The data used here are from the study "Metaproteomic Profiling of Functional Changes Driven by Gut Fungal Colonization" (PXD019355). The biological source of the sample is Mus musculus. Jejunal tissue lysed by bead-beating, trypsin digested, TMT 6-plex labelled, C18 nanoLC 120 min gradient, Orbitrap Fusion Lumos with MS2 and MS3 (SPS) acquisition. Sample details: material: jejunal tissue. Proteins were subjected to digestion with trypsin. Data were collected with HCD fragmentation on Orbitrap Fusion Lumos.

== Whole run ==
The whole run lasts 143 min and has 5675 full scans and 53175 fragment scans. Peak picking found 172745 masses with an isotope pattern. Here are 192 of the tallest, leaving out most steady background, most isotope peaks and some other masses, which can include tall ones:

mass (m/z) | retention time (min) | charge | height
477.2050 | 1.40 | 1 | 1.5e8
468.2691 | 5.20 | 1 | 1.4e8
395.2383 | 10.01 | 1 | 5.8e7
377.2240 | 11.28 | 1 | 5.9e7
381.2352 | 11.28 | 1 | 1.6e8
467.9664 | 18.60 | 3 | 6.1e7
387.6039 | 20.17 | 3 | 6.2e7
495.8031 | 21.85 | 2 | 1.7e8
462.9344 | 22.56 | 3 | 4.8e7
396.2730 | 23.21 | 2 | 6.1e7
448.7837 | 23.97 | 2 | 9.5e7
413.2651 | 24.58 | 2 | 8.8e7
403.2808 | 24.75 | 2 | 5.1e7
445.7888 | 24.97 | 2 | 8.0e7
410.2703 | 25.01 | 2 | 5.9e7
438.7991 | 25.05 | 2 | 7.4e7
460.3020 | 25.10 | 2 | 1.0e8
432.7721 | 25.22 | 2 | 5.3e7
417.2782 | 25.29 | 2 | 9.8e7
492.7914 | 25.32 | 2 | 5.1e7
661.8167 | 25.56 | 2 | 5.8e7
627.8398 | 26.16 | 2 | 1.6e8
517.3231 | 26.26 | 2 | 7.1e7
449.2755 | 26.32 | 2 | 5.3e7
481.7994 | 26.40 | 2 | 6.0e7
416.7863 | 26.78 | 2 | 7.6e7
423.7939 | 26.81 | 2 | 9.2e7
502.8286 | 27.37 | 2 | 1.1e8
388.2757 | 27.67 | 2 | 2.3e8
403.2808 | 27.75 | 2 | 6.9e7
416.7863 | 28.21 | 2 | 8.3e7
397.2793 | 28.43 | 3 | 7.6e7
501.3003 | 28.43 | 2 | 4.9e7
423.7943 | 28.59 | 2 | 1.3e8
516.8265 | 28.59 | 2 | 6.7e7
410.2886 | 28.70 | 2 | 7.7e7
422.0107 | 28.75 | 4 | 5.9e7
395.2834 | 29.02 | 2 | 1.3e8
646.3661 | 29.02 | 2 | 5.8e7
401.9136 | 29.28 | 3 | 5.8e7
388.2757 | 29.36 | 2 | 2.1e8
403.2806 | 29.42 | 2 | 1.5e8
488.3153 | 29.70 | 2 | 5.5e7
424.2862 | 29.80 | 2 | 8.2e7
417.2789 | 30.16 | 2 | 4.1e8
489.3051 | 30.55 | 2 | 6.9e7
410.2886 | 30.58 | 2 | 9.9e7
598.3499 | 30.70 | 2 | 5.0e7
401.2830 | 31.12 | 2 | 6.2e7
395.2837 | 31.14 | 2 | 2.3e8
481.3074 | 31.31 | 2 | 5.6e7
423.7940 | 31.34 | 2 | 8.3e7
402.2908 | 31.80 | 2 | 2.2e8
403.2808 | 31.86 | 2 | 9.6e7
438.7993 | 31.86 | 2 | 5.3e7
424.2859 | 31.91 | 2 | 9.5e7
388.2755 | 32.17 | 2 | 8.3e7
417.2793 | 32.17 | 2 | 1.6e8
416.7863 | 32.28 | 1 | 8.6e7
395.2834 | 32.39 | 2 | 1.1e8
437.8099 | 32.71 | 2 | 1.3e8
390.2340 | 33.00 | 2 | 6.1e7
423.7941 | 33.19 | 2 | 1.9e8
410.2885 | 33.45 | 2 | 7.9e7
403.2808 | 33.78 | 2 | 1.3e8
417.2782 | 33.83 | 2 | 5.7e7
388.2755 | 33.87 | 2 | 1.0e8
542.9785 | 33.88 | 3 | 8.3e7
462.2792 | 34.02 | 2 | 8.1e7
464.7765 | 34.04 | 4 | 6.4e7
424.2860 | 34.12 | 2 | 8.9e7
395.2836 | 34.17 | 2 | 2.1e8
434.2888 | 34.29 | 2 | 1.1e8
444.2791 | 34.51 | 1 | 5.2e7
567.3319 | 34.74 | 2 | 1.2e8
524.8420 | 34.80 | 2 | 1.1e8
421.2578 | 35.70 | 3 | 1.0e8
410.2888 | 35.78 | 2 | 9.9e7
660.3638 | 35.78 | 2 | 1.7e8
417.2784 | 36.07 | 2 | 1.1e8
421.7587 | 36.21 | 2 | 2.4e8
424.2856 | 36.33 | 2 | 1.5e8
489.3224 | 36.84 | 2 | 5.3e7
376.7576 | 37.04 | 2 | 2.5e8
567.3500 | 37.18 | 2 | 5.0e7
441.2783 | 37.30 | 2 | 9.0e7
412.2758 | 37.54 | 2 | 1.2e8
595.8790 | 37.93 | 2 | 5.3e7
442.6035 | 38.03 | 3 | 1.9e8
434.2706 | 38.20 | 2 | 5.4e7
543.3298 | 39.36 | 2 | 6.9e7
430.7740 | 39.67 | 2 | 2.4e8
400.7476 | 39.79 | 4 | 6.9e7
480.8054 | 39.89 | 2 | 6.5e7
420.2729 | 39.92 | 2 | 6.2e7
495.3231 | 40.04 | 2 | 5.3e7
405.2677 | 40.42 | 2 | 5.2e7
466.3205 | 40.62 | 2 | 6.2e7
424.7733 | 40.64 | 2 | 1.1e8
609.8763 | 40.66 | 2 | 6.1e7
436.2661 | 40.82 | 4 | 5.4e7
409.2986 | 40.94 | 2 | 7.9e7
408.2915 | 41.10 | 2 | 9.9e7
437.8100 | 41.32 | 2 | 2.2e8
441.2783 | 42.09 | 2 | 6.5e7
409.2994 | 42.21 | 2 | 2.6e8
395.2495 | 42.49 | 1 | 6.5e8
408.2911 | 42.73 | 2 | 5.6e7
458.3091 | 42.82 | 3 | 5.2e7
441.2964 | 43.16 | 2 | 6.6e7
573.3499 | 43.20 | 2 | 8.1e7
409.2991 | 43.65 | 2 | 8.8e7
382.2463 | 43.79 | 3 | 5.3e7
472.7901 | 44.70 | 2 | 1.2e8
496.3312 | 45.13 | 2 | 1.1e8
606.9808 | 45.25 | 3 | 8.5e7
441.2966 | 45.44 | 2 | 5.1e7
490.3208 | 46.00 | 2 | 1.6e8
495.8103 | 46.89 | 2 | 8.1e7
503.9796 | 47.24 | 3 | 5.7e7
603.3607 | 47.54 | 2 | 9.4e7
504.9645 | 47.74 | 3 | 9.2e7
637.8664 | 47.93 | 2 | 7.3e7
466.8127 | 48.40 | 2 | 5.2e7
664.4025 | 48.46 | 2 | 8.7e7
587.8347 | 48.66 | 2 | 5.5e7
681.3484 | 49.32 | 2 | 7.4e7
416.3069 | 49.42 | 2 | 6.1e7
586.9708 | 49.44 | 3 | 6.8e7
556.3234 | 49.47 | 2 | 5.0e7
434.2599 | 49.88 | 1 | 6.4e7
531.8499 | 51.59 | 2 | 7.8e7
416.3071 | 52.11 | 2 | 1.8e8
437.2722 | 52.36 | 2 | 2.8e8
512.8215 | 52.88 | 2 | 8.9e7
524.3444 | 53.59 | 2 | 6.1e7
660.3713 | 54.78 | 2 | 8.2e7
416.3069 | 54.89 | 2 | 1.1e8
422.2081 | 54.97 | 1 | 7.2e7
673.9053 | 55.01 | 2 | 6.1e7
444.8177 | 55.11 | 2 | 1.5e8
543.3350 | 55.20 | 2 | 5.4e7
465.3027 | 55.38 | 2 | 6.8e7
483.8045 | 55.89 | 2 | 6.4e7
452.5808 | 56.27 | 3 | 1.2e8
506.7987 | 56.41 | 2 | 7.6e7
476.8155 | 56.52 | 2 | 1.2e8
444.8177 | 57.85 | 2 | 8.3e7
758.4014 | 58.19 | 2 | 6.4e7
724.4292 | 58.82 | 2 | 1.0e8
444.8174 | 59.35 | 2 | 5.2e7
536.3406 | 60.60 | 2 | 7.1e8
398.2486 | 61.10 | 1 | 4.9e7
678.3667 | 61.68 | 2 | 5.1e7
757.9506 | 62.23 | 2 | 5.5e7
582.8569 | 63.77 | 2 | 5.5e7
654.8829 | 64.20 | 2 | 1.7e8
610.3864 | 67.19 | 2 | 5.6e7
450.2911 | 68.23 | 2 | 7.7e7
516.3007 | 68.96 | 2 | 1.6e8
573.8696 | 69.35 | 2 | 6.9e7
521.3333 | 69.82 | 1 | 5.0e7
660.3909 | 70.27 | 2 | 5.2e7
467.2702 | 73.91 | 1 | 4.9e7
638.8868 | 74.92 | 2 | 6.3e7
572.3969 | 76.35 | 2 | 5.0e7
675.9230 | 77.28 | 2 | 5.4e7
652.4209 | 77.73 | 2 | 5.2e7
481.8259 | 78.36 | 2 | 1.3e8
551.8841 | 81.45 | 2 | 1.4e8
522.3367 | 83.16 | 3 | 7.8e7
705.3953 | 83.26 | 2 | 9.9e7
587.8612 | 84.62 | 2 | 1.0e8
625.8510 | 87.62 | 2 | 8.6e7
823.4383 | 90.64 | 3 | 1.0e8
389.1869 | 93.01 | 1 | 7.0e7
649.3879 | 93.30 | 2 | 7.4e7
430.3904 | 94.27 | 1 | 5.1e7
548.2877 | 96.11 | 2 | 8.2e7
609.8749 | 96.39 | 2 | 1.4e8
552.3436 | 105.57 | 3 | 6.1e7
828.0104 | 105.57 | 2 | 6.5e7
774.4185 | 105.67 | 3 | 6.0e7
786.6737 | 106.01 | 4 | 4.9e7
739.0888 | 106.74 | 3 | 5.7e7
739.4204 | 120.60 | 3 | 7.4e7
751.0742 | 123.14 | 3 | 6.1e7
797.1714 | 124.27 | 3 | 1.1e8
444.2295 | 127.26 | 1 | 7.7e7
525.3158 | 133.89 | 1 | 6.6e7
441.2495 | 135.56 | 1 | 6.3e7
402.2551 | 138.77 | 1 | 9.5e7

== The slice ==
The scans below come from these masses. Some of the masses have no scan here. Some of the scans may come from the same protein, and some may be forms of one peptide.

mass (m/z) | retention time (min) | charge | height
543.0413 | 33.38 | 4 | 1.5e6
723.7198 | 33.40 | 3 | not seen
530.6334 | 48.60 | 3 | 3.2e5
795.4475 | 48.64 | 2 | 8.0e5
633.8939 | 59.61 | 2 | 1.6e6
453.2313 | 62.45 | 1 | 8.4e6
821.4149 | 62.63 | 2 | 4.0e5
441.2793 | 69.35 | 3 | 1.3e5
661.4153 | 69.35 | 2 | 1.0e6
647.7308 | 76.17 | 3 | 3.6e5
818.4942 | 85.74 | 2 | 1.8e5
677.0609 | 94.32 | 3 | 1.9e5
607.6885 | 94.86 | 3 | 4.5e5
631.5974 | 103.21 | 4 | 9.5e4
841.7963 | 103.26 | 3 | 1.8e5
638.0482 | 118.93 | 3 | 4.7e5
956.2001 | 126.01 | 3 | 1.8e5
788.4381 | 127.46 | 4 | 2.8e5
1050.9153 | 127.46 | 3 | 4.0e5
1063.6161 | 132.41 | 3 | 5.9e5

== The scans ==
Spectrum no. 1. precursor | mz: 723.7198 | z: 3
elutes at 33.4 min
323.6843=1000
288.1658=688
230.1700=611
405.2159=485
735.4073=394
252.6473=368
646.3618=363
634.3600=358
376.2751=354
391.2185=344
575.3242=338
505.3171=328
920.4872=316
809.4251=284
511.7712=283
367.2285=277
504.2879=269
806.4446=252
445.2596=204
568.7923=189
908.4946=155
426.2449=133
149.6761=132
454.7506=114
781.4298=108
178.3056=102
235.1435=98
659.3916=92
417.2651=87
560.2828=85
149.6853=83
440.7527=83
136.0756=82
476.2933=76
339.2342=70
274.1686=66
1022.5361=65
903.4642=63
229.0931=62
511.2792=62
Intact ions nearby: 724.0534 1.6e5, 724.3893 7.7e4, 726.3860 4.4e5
Proposed sequence: [+229.1629]-HHAAYVNNLNATEEK[+229.1629]
Reliability: 0.99
Protein: Superoxide dismutase [Mn], mitochondrial (Sod2, P09671)
Marked peaks: 323.6843: b_4++ | 288.1658: b_3++ | 230.1700: intact tag | 405.2159: b_5++ | 735.4073: y_4+ | 252.6473: b_2++ | 646.3618: b_4+ | 634.3600: y_3+ | 376.2751: y_1+ | 575.3242: b_3+ | 505.3171: y_2+ | 920.4872: y_6+ | 809.4251: b_5+ | 511.7712: b_7++ | 367.2285: b_1+ | 504.2879: b_2+ | 806.4446: y_5+ | 568.7923: b_8++ | 908.4946: b_6+ | 454.7506: b_6++ | 781.4298: a_5+ | 560.2828: b_8-NH3++ | 136.0756: imm(Y) | 476.2933: a_2+ | 339.2342: a_1+ | 1022.5361: b_7+ | 903.4642: y_6-NH3+ | 229.0931: int(NN)

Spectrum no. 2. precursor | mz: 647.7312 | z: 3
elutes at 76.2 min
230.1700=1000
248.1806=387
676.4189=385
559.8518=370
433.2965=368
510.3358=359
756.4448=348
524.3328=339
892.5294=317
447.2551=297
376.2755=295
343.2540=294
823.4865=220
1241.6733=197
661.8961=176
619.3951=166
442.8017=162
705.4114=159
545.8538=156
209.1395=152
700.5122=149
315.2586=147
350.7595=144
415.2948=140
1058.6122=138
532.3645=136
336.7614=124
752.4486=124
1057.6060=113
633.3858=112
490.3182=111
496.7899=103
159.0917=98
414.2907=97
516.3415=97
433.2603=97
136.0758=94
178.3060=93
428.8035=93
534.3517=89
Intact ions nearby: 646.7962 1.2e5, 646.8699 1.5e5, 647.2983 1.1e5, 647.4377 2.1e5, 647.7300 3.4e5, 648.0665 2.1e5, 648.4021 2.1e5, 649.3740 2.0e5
Proposed sequence: [+229.1629]-LK[+229.1629]PSYAFGSVGK[+229.1629]
Reliability: 0.99
Protein: Peptidyl-prolyl cis-trans isomerase FKBP4 (Fkbp4, P30416)
Marked peaks: 230.1700: intact tag | 676.4189: y_5+ | 559.8518: b_6++ | 433.2965: y_2+ | 524.3328: b_5++ | 376.2755: y_1+ | 343.2540: b_1+ | 823.4865: y_6+ | 1241.6733: y_10+ | 661.8961: b_8++ | 619.3951: y_4+ | 442.8017: b_4++ | 705.4114: b_9++ | 700.5122: b_2+ | 315.2586: a_1+ | 350.7595: b_2++ | 532.3645: y_3+ | 633.3858: b_7++ | 136.0758: imm(Y)

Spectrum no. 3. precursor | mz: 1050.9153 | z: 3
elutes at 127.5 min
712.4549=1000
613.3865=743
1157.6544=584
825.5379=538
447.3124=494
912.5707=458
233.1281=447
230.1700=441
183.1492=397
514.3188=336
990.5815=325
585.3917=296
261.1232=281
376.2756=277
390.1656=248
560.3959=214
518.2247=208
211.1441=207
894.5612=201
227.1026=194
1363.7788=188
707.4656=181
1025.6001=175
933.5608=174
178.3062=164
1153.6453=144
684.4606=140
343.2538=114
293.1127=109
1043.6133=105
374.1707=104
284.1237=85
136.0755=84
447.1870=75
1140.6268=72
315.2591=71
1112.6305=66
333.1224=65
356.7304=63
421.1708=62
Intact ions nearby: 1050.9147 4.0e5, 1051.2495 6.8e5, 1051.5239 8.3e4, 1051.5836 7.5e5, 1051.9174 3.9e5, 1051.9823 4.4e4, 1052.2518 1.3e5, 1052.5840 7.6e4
Proposed sequence: [+229.1629]-IGNVVISMNPYEQLPIYGPEFIAK[+229.1629]
Reliability: 0.99
Protein: Unconventional myosin-Ia (Myo1a, O88329)
Marked peaks: 712.4549: b_5+ | 613.3865: b_4+ | 1157.6544: b_9+ | 825.5379: b_6+ | 447.3124: y_2+ | 912.5707: b_7+ | 233.1281: int(PY-CO) | 230.1700: intact tag | 183.1492: int(LP-CO) | 514.3188: b_3+ | 990.5815: y_7+ | 585.3917: a_4+ | 261.1232: int(PY) | 376.2756: y_1+ | 390.1656: int(PYE) | 560.3959: y_3+ | 518.2247: int(PYEQ) | 211.1441: int(LP) | 894.5612: b_7-H2O+ | 227.1026: int(PE) | 1363.7788: y_10+ | 707.4656: y_4+ | 1025.6001: b_8-H2O+ | 933.5608: y_6+ | 1153.6453: y_8+ | 684.4606: a_5+ | 343.2538: b_1+ | 293.1127: int(YE) | 1043.6133: b_8+ | 374.1707: int(PEF) | 284.1237: int(GPE) | 136.0755: imm(Y) | 447.1870: int(YGPE) | 1140.6268: b_9-NH3+ | 315.2591: a_1+ | 333.1224: int(SMN) | 421.1708: int(YEQ)

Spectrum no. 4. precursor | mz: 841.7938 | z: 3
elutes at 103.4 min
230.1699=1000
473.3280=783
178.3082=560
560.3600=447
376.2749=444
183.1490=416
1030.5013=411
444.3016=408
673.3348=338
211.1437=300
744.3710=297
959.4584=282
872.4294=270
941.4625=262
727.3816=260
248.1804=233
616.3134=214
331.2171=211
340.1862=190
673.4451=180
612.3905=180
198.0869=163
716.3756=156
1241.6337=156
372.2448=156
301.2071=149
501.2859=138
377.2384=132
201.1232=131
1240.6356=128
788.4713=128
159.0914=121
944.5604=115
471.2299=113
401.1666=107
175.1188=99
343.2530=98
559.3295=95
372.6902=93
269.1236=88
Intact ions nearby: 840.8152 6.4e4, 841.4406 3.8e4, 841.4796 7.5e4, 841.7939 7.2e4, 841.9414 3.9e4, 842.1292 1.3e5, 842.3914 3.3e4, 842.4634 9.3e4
Proposed sequence: [+229.1629]-AAEN[+0.9840]GAQSAPLPLEGVDISPK[+229.1629]
Reliability: 0.99
Protein: Peptidyl-prolyl cis-trans isomerase FKBP4 (Fkbp4, P30416)
Marked peaks: 230.1699: intact tag | 473.3280: y_2+ | 560.3600: y_3+ | 376.2749: y_1+ | 183.1490: int(PL-CO) | 1030.5013: b_9+ | 673.3348: b_5+ | 211.1437: int(PL) | 744.3710: b_6+ | 959.4584: b_8+ | 872.4294: b_7+ | 616.3134: b_4+ | 340.1862: int(PLE) | 673.4451: y_4+ | 716.3756: a_6+ | 1241.6337: b_11+ isotope | 372.2448: b_2+ | 301.2071: b_1+ | 501.2859: b_3+ | 201.1232: int(IS) | 1240.6356: b_11+ | 788.4713: y_5+ | 944.5604: y_7+ | 401.1666: int(EGVD)

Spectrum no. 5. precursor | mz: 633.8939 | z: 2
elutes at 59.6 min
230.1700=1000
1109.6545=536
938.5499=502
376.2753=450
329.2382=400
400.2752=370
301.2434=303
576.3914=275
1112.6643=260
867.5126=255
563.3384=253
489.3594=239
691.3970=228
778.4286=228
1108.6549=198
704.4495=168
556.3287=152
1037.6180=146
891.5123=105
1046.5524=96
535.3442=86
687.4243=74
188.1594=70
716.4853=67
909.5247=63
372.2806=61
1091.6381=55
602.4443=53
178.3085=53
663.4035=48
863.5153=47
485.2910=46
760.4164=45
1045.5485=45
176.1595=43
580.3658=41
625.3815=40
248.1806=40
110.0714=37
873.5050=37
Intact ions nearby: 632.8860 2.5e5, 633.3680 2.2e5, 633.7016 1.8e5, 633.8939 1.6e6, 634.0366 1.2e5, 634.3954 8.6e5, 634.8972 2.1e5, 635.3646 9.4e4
Proposed sequence: [+229.1629]-VAYQSLK[+229.1629]
Reliability: 0.99
Protein: Unconventional myosin-Ia (Myo1a, O88329)
Marked peaks: 230.1700: intact tag | 938.5499: y_6+ | 376.2753: y_1+ | 329.2382: b_1+ | 400.2752: b_2+ | 301.2434: a_1+ | 576.3914: y_3+ | 867.5126: y_5+ | 563.3384: b_3+ | 489.3594: y_2+ | 691.3970: b_4+ | 778.4286: b_5+ | 704.4495: y_4+ | 891.5123: b_6+ | 535.3442: a_3+ | 687.4243: y_4-NH3+ | 372.2806: a_2+ | 663.4035: a_4+ | 863.5153: a_6+ | 760.4164: b_5-H2O+ | 625.3815: precursor-NH3++ | 873.5050: b_6-H2O+

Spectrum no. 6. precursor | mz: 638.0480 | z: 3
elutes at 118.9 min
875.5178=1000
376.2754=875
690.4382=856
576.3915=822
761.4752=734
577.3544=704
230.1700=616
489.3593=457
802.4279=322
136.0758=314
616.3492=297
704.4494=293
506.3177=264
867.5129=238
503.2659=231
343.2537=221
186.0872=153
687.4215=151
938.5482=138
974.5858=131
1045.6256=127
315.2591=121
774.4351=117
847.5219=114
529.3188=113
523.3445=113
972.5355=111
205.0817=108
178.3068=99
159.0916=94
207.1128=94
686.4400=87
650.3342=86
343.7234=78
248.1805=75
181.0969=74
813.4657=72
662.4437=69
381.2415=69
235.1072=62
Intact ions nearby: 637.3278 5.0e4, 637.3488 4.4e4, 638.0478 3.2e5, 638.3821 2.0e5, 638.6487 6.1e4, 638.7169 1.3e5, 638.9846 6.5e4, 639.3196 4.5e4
Against scan 5, this peptide measures about 645.35 Da heavier. Shared peaks include scan 5's y_1+, y_2+, y_3+, y_4+, y_5+ and y_6+. Moved by the same mass: scan 5's b_1+ to 974.5858 (b_7+ here), b_2+ to 1045.6256 (b_8+ here).
Proposed sequence: [+229.1629]-IYALANVAYQSLK[+229.1629]
Reliability: 0.99
Protein: Unconventional myosin-Ia (Myo1a, O88329)
Marked peaks: 875.5178: b_6+ | 376.2754: y_1+ | 690.4382: b_4+ | 576.3915: y_3+ | 761.4752: b_5+ | 577.3544: b_3+ | 230.1700: intact tag | 489.3593: y_2+ | 136.0758: imm(Y) | 704.4494: y_4+ | 506.3177: b_2+ | 867.5129: y_5+ | 343.2537: b_1+ | 186.0872: int(AN) | 687.4215: y_4-NH3+ | 938.5482: y_6+ | 974.5858: b_7+ | 1045.6256: b_8+ | 315.2591: a_1+ | 847.5219: a_6+ | 207.1128: int(YA-CO) | 686.4400: y_4-H2O+ | 343.7234: y_4-H2O++ | 662.4437: a_4+ | 235.1072: int(YA)

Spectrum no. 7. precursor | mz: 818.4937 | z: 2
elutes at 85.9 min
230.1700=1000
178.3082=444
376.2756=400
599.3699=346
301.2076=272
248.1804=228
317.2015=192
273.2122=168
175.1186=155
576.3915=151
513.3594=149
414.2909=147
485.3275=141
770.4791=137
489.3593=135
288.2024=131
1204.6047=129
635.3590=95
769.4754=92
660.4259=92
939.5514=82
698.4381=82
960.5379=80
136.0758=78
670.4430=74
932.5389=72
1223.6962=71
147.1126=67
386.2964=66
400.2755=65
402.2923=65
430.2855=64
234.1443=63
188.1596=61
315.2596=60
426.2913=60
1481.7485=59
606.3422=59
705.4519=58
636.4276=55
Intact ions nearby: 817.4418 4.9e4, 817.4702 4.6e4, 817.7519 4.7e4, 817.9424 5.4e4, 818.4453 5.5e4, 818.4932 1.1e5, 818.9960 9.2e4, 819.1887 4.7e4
Compared with scan 6, the neutral mass is about 276.15 Da lighter. The peaks in common include scan 6's y_1+, y_2+ and y_3+. Moved by the same mass: that scan's b_3+ to 301.2076 (b_1+ here), b_4+ to 414.2909 (b_2+ here), b_5+ to 485.3275 (b_3+ here), b_6+ to 599.3699 (b_4+ here), b_7+ to 698.4381 (b_5+ here).
Proposed sequence: [+229.1629]-ALANVAYQSLK[+229.1629]
Reliability: 0.99
Protein: Unconventional myosin-Ia (Myo1a, O88329)
Marked peaks: 230.1700: intact tag | 376.2756: y_1+ | 599.3699: b_4+ | 301.2076: b_1+ | 273.2122: a_1+ | 576.3915: y_3+ | 414.2909: b_2+ | 485.3275: b_3+ | 489.3593: y_2+ | 769.4754: b_6+ | 698.4381: b_5+ | 136.0758: imm(Y) | 670.4430: a_5+ | 932.5389: b_7+ | 386.2964: a_2+

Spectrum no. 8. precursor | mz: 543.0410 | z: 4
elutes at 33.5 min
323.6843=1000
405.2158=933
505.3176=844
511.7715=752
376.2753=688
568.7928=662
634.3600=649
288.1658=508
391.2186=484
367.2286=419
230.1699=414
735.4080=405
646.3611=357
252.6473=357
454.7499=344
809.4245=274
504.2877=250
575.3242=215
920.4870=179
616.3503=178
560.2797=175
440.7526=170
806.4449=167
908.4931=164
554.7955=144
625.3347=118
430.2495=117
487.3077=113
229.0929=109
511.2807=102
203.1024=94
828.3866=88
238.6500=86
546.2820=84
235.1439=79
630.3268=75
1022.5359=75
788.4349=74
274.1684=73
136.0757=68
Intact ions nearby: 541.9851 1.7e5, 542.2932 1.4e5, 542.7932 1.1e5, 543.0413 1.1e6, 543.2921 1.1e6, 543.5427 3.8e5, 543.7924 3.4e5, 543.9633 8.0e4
The same neutral mass as scan 1, in a different charge state and at about the same time. Recurring here: that scan's b_7++, b_8++, y_1+, y_2+, y_3+, y_4+, y_5+ and y_6+.
Proposed sequence: [+229.1629]-HHAAYVNNLNATEEK[+229.1629]
Reliability: 0.99
Protein: Superoxide dismutase [Mn], mitochondrial (Sod2, P09671)
Marked peaks: 323.6843: b_4++ | 405.2158: b_5++ | 505.3176: y_2+ | 511.7715: b_7++ | 376.2753: y_1+ | 568.7928: b_8++ | 634.3600: y_3+ | 288.1658: b_3++ | 367.2286: b_1+ | 230.1699: intact tag | 735.4080: y_4+ | 646.3611: b_4+ | 252.6473: b_2++ | 454.7499: b_6++ | 809.4245: b_5+ | 504.2877: b_2+ | 575.3242: b_3+ | 920.4870: y_6+ | 616.3503: y_3-H2O+ | 560.2797: b_8-NH3++ | 806.4449: y_5+ | 908.4931: b_6+ | 625.3347: b_9++ | 487.3077: y_2-H2O+ | 229.0929: int(NN) | 1022.5359: b_7+ | 788.4349: y_5-H2O+ | 136.0757: imm(Y)

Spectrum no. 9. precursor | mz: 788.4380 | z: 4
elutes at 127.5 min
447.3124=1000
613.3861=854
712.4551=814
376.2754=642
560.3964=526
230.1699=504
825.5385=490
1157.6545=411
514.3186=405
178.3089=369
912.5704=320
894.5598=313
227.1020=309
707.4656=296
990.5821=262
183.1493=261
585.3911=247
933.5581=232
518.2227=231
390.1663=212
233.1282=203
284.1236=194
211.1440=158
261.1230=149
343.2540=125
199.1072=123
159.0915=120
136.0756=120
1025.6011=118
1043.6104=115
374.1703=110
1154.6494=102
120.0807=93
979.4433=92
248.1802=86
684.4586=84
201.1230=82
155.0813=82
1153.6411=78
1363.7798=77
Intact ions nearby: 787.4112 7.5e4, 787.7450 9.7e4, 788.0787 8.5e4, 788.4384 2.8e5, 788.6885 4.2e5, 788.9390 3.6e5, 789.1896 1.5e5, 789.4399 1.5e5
The same neutral mass as scan 3, in a different charge state and at about the same time. The peaks in common include that scan's y_1+, y_2+, y_3+, y_4+, y_6+, y_7+, y_8+ and y_10+.
Proposed sequence: [+229.1629]-IGNVVISMNPYEQLPIYGPEFIAK[+229.1629]
Reliability: 0.99
Protein: Unconventional myosin-Ia (Myo1a, O88329)
Marked peaks: 447.3124: y_2+ | 613.3861: b_4+ | 712.4551: b_5+ | 376.2754: y_1+ | 560.3964: y_3+ | 230.1699: intact tag | 825.5385: b_6+ | 1157.6545: b_9+ | 514.3186: b_3+ | 912.5704: b_7+ | 894.5598: b_7-H2O+ | 227.1020: int(PE) | 707.4656: y_4+ | 990.5821: y_7+ | 183.1493: int(LP-CO) | 585.3911: a_4+ | 933.5581: y_6+ | 518.2227: int(PYEQ) | 390.1663: int(PYE) | 233.1282: int(PY-CO) | 284.1236: int(GPE) | 211.1440: int(LP) | 261.1230: int(PY) | 343.2540: b_1+ | 199.1072: int(PE-CO) | 136.0756: imm(Y) | 1025.6011: b_8-H2O+ | 1043.6104: b_8+ | 374.1703: int(PEF) | 1154.6494: y_8+ isotope | 120.0807: imm(F) | 684.4586: a_5+ | 201.1230: int(IS) | 155.0813: int(GP) | 1153.6411: y_8+ | 1363.7798: y_10+

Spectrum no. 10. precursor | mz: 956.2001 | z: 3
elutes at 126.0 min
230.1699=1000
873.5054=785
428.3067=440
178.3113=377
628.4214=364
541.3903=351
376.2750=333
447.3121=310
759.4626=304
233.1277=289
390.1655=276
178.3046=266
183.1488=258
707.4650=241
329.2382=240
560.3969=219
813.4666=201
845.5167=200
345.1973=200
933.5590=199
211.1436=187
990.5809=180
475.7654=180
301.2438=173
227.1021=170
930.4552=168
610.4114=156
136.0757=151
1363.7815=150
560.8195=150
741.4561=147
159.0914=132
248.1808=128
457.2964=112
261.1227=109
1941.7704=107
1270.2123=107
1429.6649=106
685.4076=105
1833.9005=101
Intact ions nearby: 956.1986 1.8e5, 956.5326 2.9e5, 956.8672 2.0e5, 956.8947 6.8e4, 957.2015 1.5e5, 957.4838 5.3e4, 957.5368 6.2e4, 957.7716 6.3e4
Compared with scan 9, the neutral mass is about 284.14 Da lighter. Shared peaks include that scan's y_1+, y_2+, y_3+, y_4+, y_6+, y_7+ and y_10+. Moved by the same mass: that scan's b_4+ to 329.2382 (b_1+ here), b_5+ to 428.3067 (b_2+ here), b_6+ to 541.3903 (b_3+ here), b_7+ to 628.4214 (b_4+ here), b_8+ to 759.4626 (b_5+ here).
Proposed sequence: [+229.1629]-VVISMNPYEQLPIYGPEFIAK[+229.1629]
Reliability: 0.99
Protein: Unconventional myosin-Ia (Myo1a, O88329)
Marked peaks: 230.1699: intact tag | 873.5054: b_6+ | 428.3067: b_2+ | 628.4214: b_4+ | 541.3903: b_3+ | 376.2750: y_1+ | 447.3121: y_2+ | 759.4626: b_5+ | 233.1277: int(PY-CO) | 390.1655: int(PYE) | 183.1488: int(LP-CO) | 707.4650: y_4+ | 329.2382: b_1+ | 560.3969: y_3+ | 933.5590: y_6+ | 211.1436: int(LP) | 990.5809: y_7+ | 301.2438: a_1+ | 227.1021: int(PE) | 610.4114: b_4-H2O+ | 136.0757: imm(Y) | 1363.7815: y_10+ | 741.4561: b_5-H2O+ | 261.1227: int(PY)

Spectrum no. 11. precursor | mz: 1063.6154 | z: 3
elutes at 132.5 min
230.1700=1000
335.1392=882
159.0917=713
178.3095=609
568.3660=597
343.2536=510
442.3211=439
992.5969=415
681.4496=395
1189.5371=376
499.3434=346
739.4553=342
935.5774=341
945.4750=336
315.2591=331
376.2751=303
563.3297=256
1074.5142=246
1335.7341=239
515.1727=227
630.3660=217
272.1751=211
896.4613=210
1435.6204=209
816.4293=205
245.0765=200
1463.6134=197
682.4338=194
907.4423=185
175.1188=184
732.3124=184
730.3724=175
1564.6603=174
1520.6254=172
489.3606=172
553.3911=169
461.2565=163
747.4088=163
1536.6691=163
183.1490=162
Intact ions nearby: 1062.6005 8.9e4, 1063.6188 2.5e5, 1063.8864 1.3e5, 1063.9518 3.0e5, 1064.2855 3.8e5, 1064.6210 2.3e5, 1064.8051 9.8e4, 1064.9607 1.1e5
Proposed sequence: [+229.1629]-PLLEGPVGVEDLILLEPLDEESLIK[+229.1629]
Reliability: 0.90
Protein: Unconventional myosin-Ia (Myo1a, O88329)
Marked peaks: 230.1700: intact tag | 992.5969: b_8+ | 739.4553: b_5+ | 935.5774: b_7+ | 376.2751: y_1+ | 1335.7341: b_11+ | 682.4338: b_4+ | 489.3606: y_2+ | 553.3911: b_3+

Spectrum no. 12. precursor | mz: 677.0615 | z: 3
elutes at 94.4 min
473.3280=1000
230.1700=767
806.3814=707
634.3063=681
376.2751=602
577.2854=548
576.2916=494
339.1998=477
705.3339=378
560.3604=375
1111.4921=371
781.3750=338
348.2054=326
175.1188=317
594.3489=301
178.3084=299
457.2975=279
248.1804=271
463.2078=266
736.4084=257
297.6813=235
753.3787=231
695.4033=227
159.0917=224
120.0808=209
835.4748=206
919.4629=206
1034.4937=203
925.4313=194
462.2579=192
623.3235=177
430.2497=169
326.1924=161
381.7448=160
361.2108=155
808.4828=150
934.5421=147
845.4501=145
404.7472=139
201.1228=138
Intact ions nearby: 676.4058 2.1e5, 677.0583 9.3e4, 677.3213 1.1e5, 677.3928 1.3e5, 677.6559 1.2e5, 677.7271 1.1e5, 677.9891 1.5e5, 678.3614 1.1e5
Proposed sequence: [+229.1629]-INHTIFWTNLSPK[+229.1629]
Reliability: 0.99
Protein: Superoxide dismutase [Mn], mitochondrial (Sod2, P09671)
Marked peaks: 473.3280: y_2+ | 230.1700: intact tag | 376.2751: y_1+ | 339.1998: b_4-H2O++ | 560.3604: y_3+ | 348.2054: b_4++ | 457.2975: b_2+ | 297.6813: b_3++ | 695.4033: b_4+ | 159.0917: imm(W) | 120.0808: imm(F) | 808.4828: b_5+ | 404.7472: b_5++

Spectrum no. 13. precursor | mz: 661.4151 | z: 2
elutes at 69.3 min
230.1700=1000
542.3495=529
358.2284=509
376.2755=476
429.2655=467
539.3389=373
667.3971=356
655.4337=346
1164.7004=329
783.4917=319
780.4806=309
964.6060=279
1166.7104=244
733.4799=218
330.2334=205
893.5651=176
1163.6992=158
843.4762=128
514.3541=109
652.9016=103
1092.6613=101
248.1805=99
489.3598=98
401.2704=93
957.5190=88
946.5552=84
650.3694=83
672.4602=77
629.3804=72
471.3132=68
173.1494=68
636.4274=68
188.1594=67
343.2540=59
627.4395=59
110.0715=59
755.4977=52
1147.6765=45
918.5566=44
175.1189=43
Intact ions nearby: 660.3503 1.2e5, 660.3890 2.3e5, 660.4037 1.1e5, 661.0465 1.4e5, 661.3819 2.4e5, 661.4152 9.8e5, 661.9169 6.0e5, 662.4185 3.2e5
Proposed sequence: [+229.1629]-QALLQYK[+229.1629]
Reliability: 0.99
Protein: Peptidyl-prolyl cis-trans isomerase FKBP4 (Fkbp4, P30416)
Marked peaks: 230.1700: intact tag | 542.3495: b_3+ | 358.2284: b_1+ | 376.2755: y_1+ | 429.2655: b_2+ | 539.3389: y_2+ | 667.3971: y_3+ | 655.4337: b_4+ | 783.4917: b_5+ | 780.4806: y_4+ | 964.6060: y_6+ | 330.2334: a_1+ | 893.5651: y_5+ | 514.3541: a_3+ | 652.9016: precursor-NH3++ | 401.2704: a_2+ | 946.5552: b_6+ | 650.3694: y_3-NH3+ | 627.4395: a_4+ | 755.4977: a_5+ | 918.5566: a_6+

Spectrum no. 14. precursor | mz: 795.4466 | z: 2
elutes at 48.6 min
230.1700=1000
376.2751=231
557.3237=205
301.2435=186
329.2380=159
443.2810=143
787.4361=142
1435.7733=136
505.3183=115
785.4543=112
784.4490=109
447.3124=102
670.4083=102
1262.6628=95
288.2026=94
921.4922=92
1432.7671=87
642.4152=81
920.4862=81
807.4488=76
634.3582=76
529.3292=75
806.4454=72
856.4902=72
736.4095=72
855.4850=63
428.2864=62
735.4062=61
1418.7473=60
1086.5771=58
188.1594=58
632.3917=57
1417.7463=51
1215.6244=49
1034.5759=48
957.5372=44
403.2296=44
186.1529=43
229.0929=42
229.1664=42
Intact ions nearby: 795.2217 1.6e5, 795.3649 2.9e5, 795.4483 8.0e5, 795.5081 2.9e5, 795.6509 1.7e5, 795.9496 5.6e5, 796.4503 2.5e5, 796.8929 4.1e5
Relative to scan 8, the neutral mass is about 579.26 Da lighter. Recurring here: that scan's y_1+, y_2+, y_3+, y_4+, y_5+ and y_6+. Shifted by that mass: scan 8's b_6+ to 329.2380 (b_1+ here), b_7+ to 443.2810 (b_2+ here).
Proposed sequence: [+229.1629]-VNNLNATEEK[+229.1629]
Reliability: 0.99
Protein: Superoxide dismutase [Mn], mitochondrial (Sod2, P09671)
Marked peaks: 230.1700: intact tag | 376.2751: y_1+ | 557.3237: b_3+ | 301.2435: a_1+ | 329.2380: b_1+ | 443.2810: b_2+ | 505.3183: y_2+ | 784.4490: b_5+ | 670.4083: b_4+ | 921.4922: y_6+ isotope | 642.4152: a_4+ | 920.4862: y_6+ | 634.3582: y_3+ | 529.3292: a_3+ | 806.4454: y_5+ | 855.4850: b_6+ | 735.4062: y_4+

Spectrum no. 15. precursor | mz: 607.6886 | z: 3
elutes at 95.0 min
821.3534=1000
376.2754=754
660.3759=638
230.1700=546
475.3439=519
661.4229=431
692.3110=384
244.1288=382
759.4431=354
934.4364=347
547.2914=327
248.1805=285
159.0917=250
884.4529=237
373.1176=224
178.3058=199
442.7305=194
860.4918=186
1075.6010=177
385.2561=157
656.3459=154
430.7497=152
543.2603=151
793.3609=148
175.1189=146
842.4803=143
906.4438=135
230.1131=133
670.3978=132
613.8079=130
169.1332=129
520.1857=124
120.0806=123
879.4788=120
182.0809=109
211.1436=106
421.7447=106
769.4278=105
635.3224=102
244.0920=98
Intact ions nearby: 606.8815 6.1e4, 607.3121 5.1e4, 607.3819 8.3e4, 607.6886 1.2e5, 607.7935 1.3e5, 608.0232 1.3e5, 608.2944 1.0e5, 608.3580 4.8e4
Proposed sequence: [+229.1629]-TESIVTATQWVK[+229.1629]
Reliability: 0.99
Protein: Retinol dehydrogenase 16 (Rdh16, O54909)
Marked peaks: 376.2754: y_1+ | 660.3759: b_4+ | 230.1700: intact tag | 475.3439: y_2+ | 661.4229: y_3+ | 759.4431: b_5+ | 547.2914: b_3+ | 159.0917: imm(W) | 860.4918: b_6+ | 842.4803: b_6-H2O+

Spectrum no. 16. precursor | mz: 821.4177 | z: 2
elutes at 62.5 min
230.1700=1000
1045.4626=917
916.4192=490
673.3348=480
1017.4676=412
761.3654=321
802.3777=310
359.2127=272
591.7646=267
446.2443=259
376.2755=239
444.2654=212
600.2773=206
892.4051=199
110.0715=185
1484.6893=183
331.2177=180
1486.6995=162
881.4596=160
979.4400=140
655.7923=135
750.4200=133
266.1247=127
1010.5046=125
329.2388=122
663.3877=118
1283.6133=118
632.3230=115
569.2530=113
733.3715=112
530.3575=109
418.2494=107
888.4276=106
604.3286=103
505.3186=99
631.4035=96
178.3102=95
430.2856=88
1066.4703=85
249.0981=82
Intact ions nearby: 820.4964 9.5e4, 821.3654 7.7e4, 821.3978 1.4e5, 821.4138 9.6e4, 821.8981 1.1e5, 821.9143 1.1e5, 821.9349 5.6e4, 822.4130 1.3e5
Proposed sequence: [+229.1629]-ESWEMSSAEK[+229.1629]
Reliability: 0.90
Protein: Peptidyl-prolyl cis-trans isomerase FKBP4 (Fkbp4, P30416)
Marked peaks: 230.1700: intact tag | 761.3654: b_4+ | 359.2127: b_1+ | 446.2443: b_2+ | 376.2755: y_1+ | 892.4051: b_5+ | 331.2177: a_1+ | 881.4596: y_6+ | 979.4400: b_6+ | 750.4200: y_5+ | 1010.5046: y_7+ | 663.3877: y_4+ | 1283.6133: y_9+ | 632.3230: b_3+ | 733.3715: a_4+ | 418.2494: a_2+ | 604.3286: a_3+ | 505.3186: y_2+ | 1066.4703: b_7+

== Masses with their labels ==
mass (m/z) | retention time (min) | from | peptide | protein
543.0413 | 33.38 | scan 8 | [+229.1629]-HHAAYVNNLNATEEK[+229.1629] | Sod2
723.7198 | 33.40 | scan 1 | [+229.1629]-HHAAYVNNLNATEEK[+229.1629] | Sod2
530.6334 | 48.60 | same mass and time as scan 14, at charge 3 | [+229.1629]-VNNLNATEEK[+229.1629] | Sod2
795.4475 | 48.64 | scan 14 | [+229.1629]-VNNLNATEEK[+229.1629] | Sod2
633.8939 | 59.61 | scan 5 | [+229.1629]-VAYQSLK[+229.1629] | Myo1a
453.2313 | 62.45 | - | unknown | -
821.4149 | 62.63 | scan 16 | [+229.1629]-ESWEMSSAEK[+229.1629] | Fkbp4
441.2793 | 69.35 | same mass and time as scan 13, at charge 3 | [+229.1629]-QALLQYK[+229.1629] | Fkbp4
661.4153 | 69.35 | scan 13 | [+229.1629]-QALLQYK[+229.1629] | Fkbp4
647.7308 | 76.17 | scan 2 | [+229.1629]-LK[+229.1629]PSYAFGSVGK[+229.1629] | Fkbp4
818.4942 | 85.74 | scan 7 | [+229.1629]-ALANVAYQSLK[+229.1629] | Myo1a
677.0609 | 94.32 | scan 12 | [+229.1629]-INHTIFWTNLSPK[+229.1629] | Sod2
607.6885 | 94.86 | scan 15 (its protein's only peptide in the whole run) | [+229.1629]-TESIVTATQWVK[+229.1629] | Rdh16 (rests on one peptide)
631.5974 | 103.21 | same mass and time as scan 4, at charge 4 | [+229.1629]-AAEN[+0.9840]GAQSAPLPLEGVDISPK[+229.1629] | Fkbp4
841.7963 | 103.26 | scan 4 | [+229.1629]-AAEN[+0.9840]GAQSAPLPLEGVDISPK[+229.1629] | Fkbp4
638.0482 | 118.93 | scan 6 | [+229.1629]-IYALANVAYQSLK[+229.1629] | Myo1a
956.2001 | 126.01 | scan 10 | [+229.1629]-VVISMNPYEQLPIYGPEFIAK[+229.1629] | Myo1a
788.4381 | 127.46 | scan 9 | [+229.1629]-IGNVVISMNPYEQLPIYGPEFIAK[+229.1629] | Myo1a
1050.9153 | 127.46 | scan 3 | [+229.1629]-IGNVVISMNPYEQLPIYGPEFIAK[+229.1629] | Myo1a
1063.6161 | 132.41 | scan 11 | [+229.1629]-PLLEGPVGVEDLILLEPLDEESLIK[+229.1629] | Myo1a

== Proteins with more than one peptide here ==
- Scans 1, 8, 12 and 14: 3 peptides of Superoxide dismutase [Mn], mitochondrial (Sod2, P09671). These scans cover residues 54-68 and 96-108 of its 222 residues.
- Scans 2, 4, 13 and 16: 4 peptides of Peptidyl-prolyl cis-trans isomerase FKBP4 (Fkbp4, P30416). These scans cover residues 8-28, 221-232, 257-266 and 288-294 of its 458 residues.
- Scans 3, 5, 6, 7, 9, 10 and 11: 6 peptides of Unconventional myosin-Ia (Myo1a, O88329). These scans cover residues 2-26, 41-64 and 77-89 of its 1043 residues.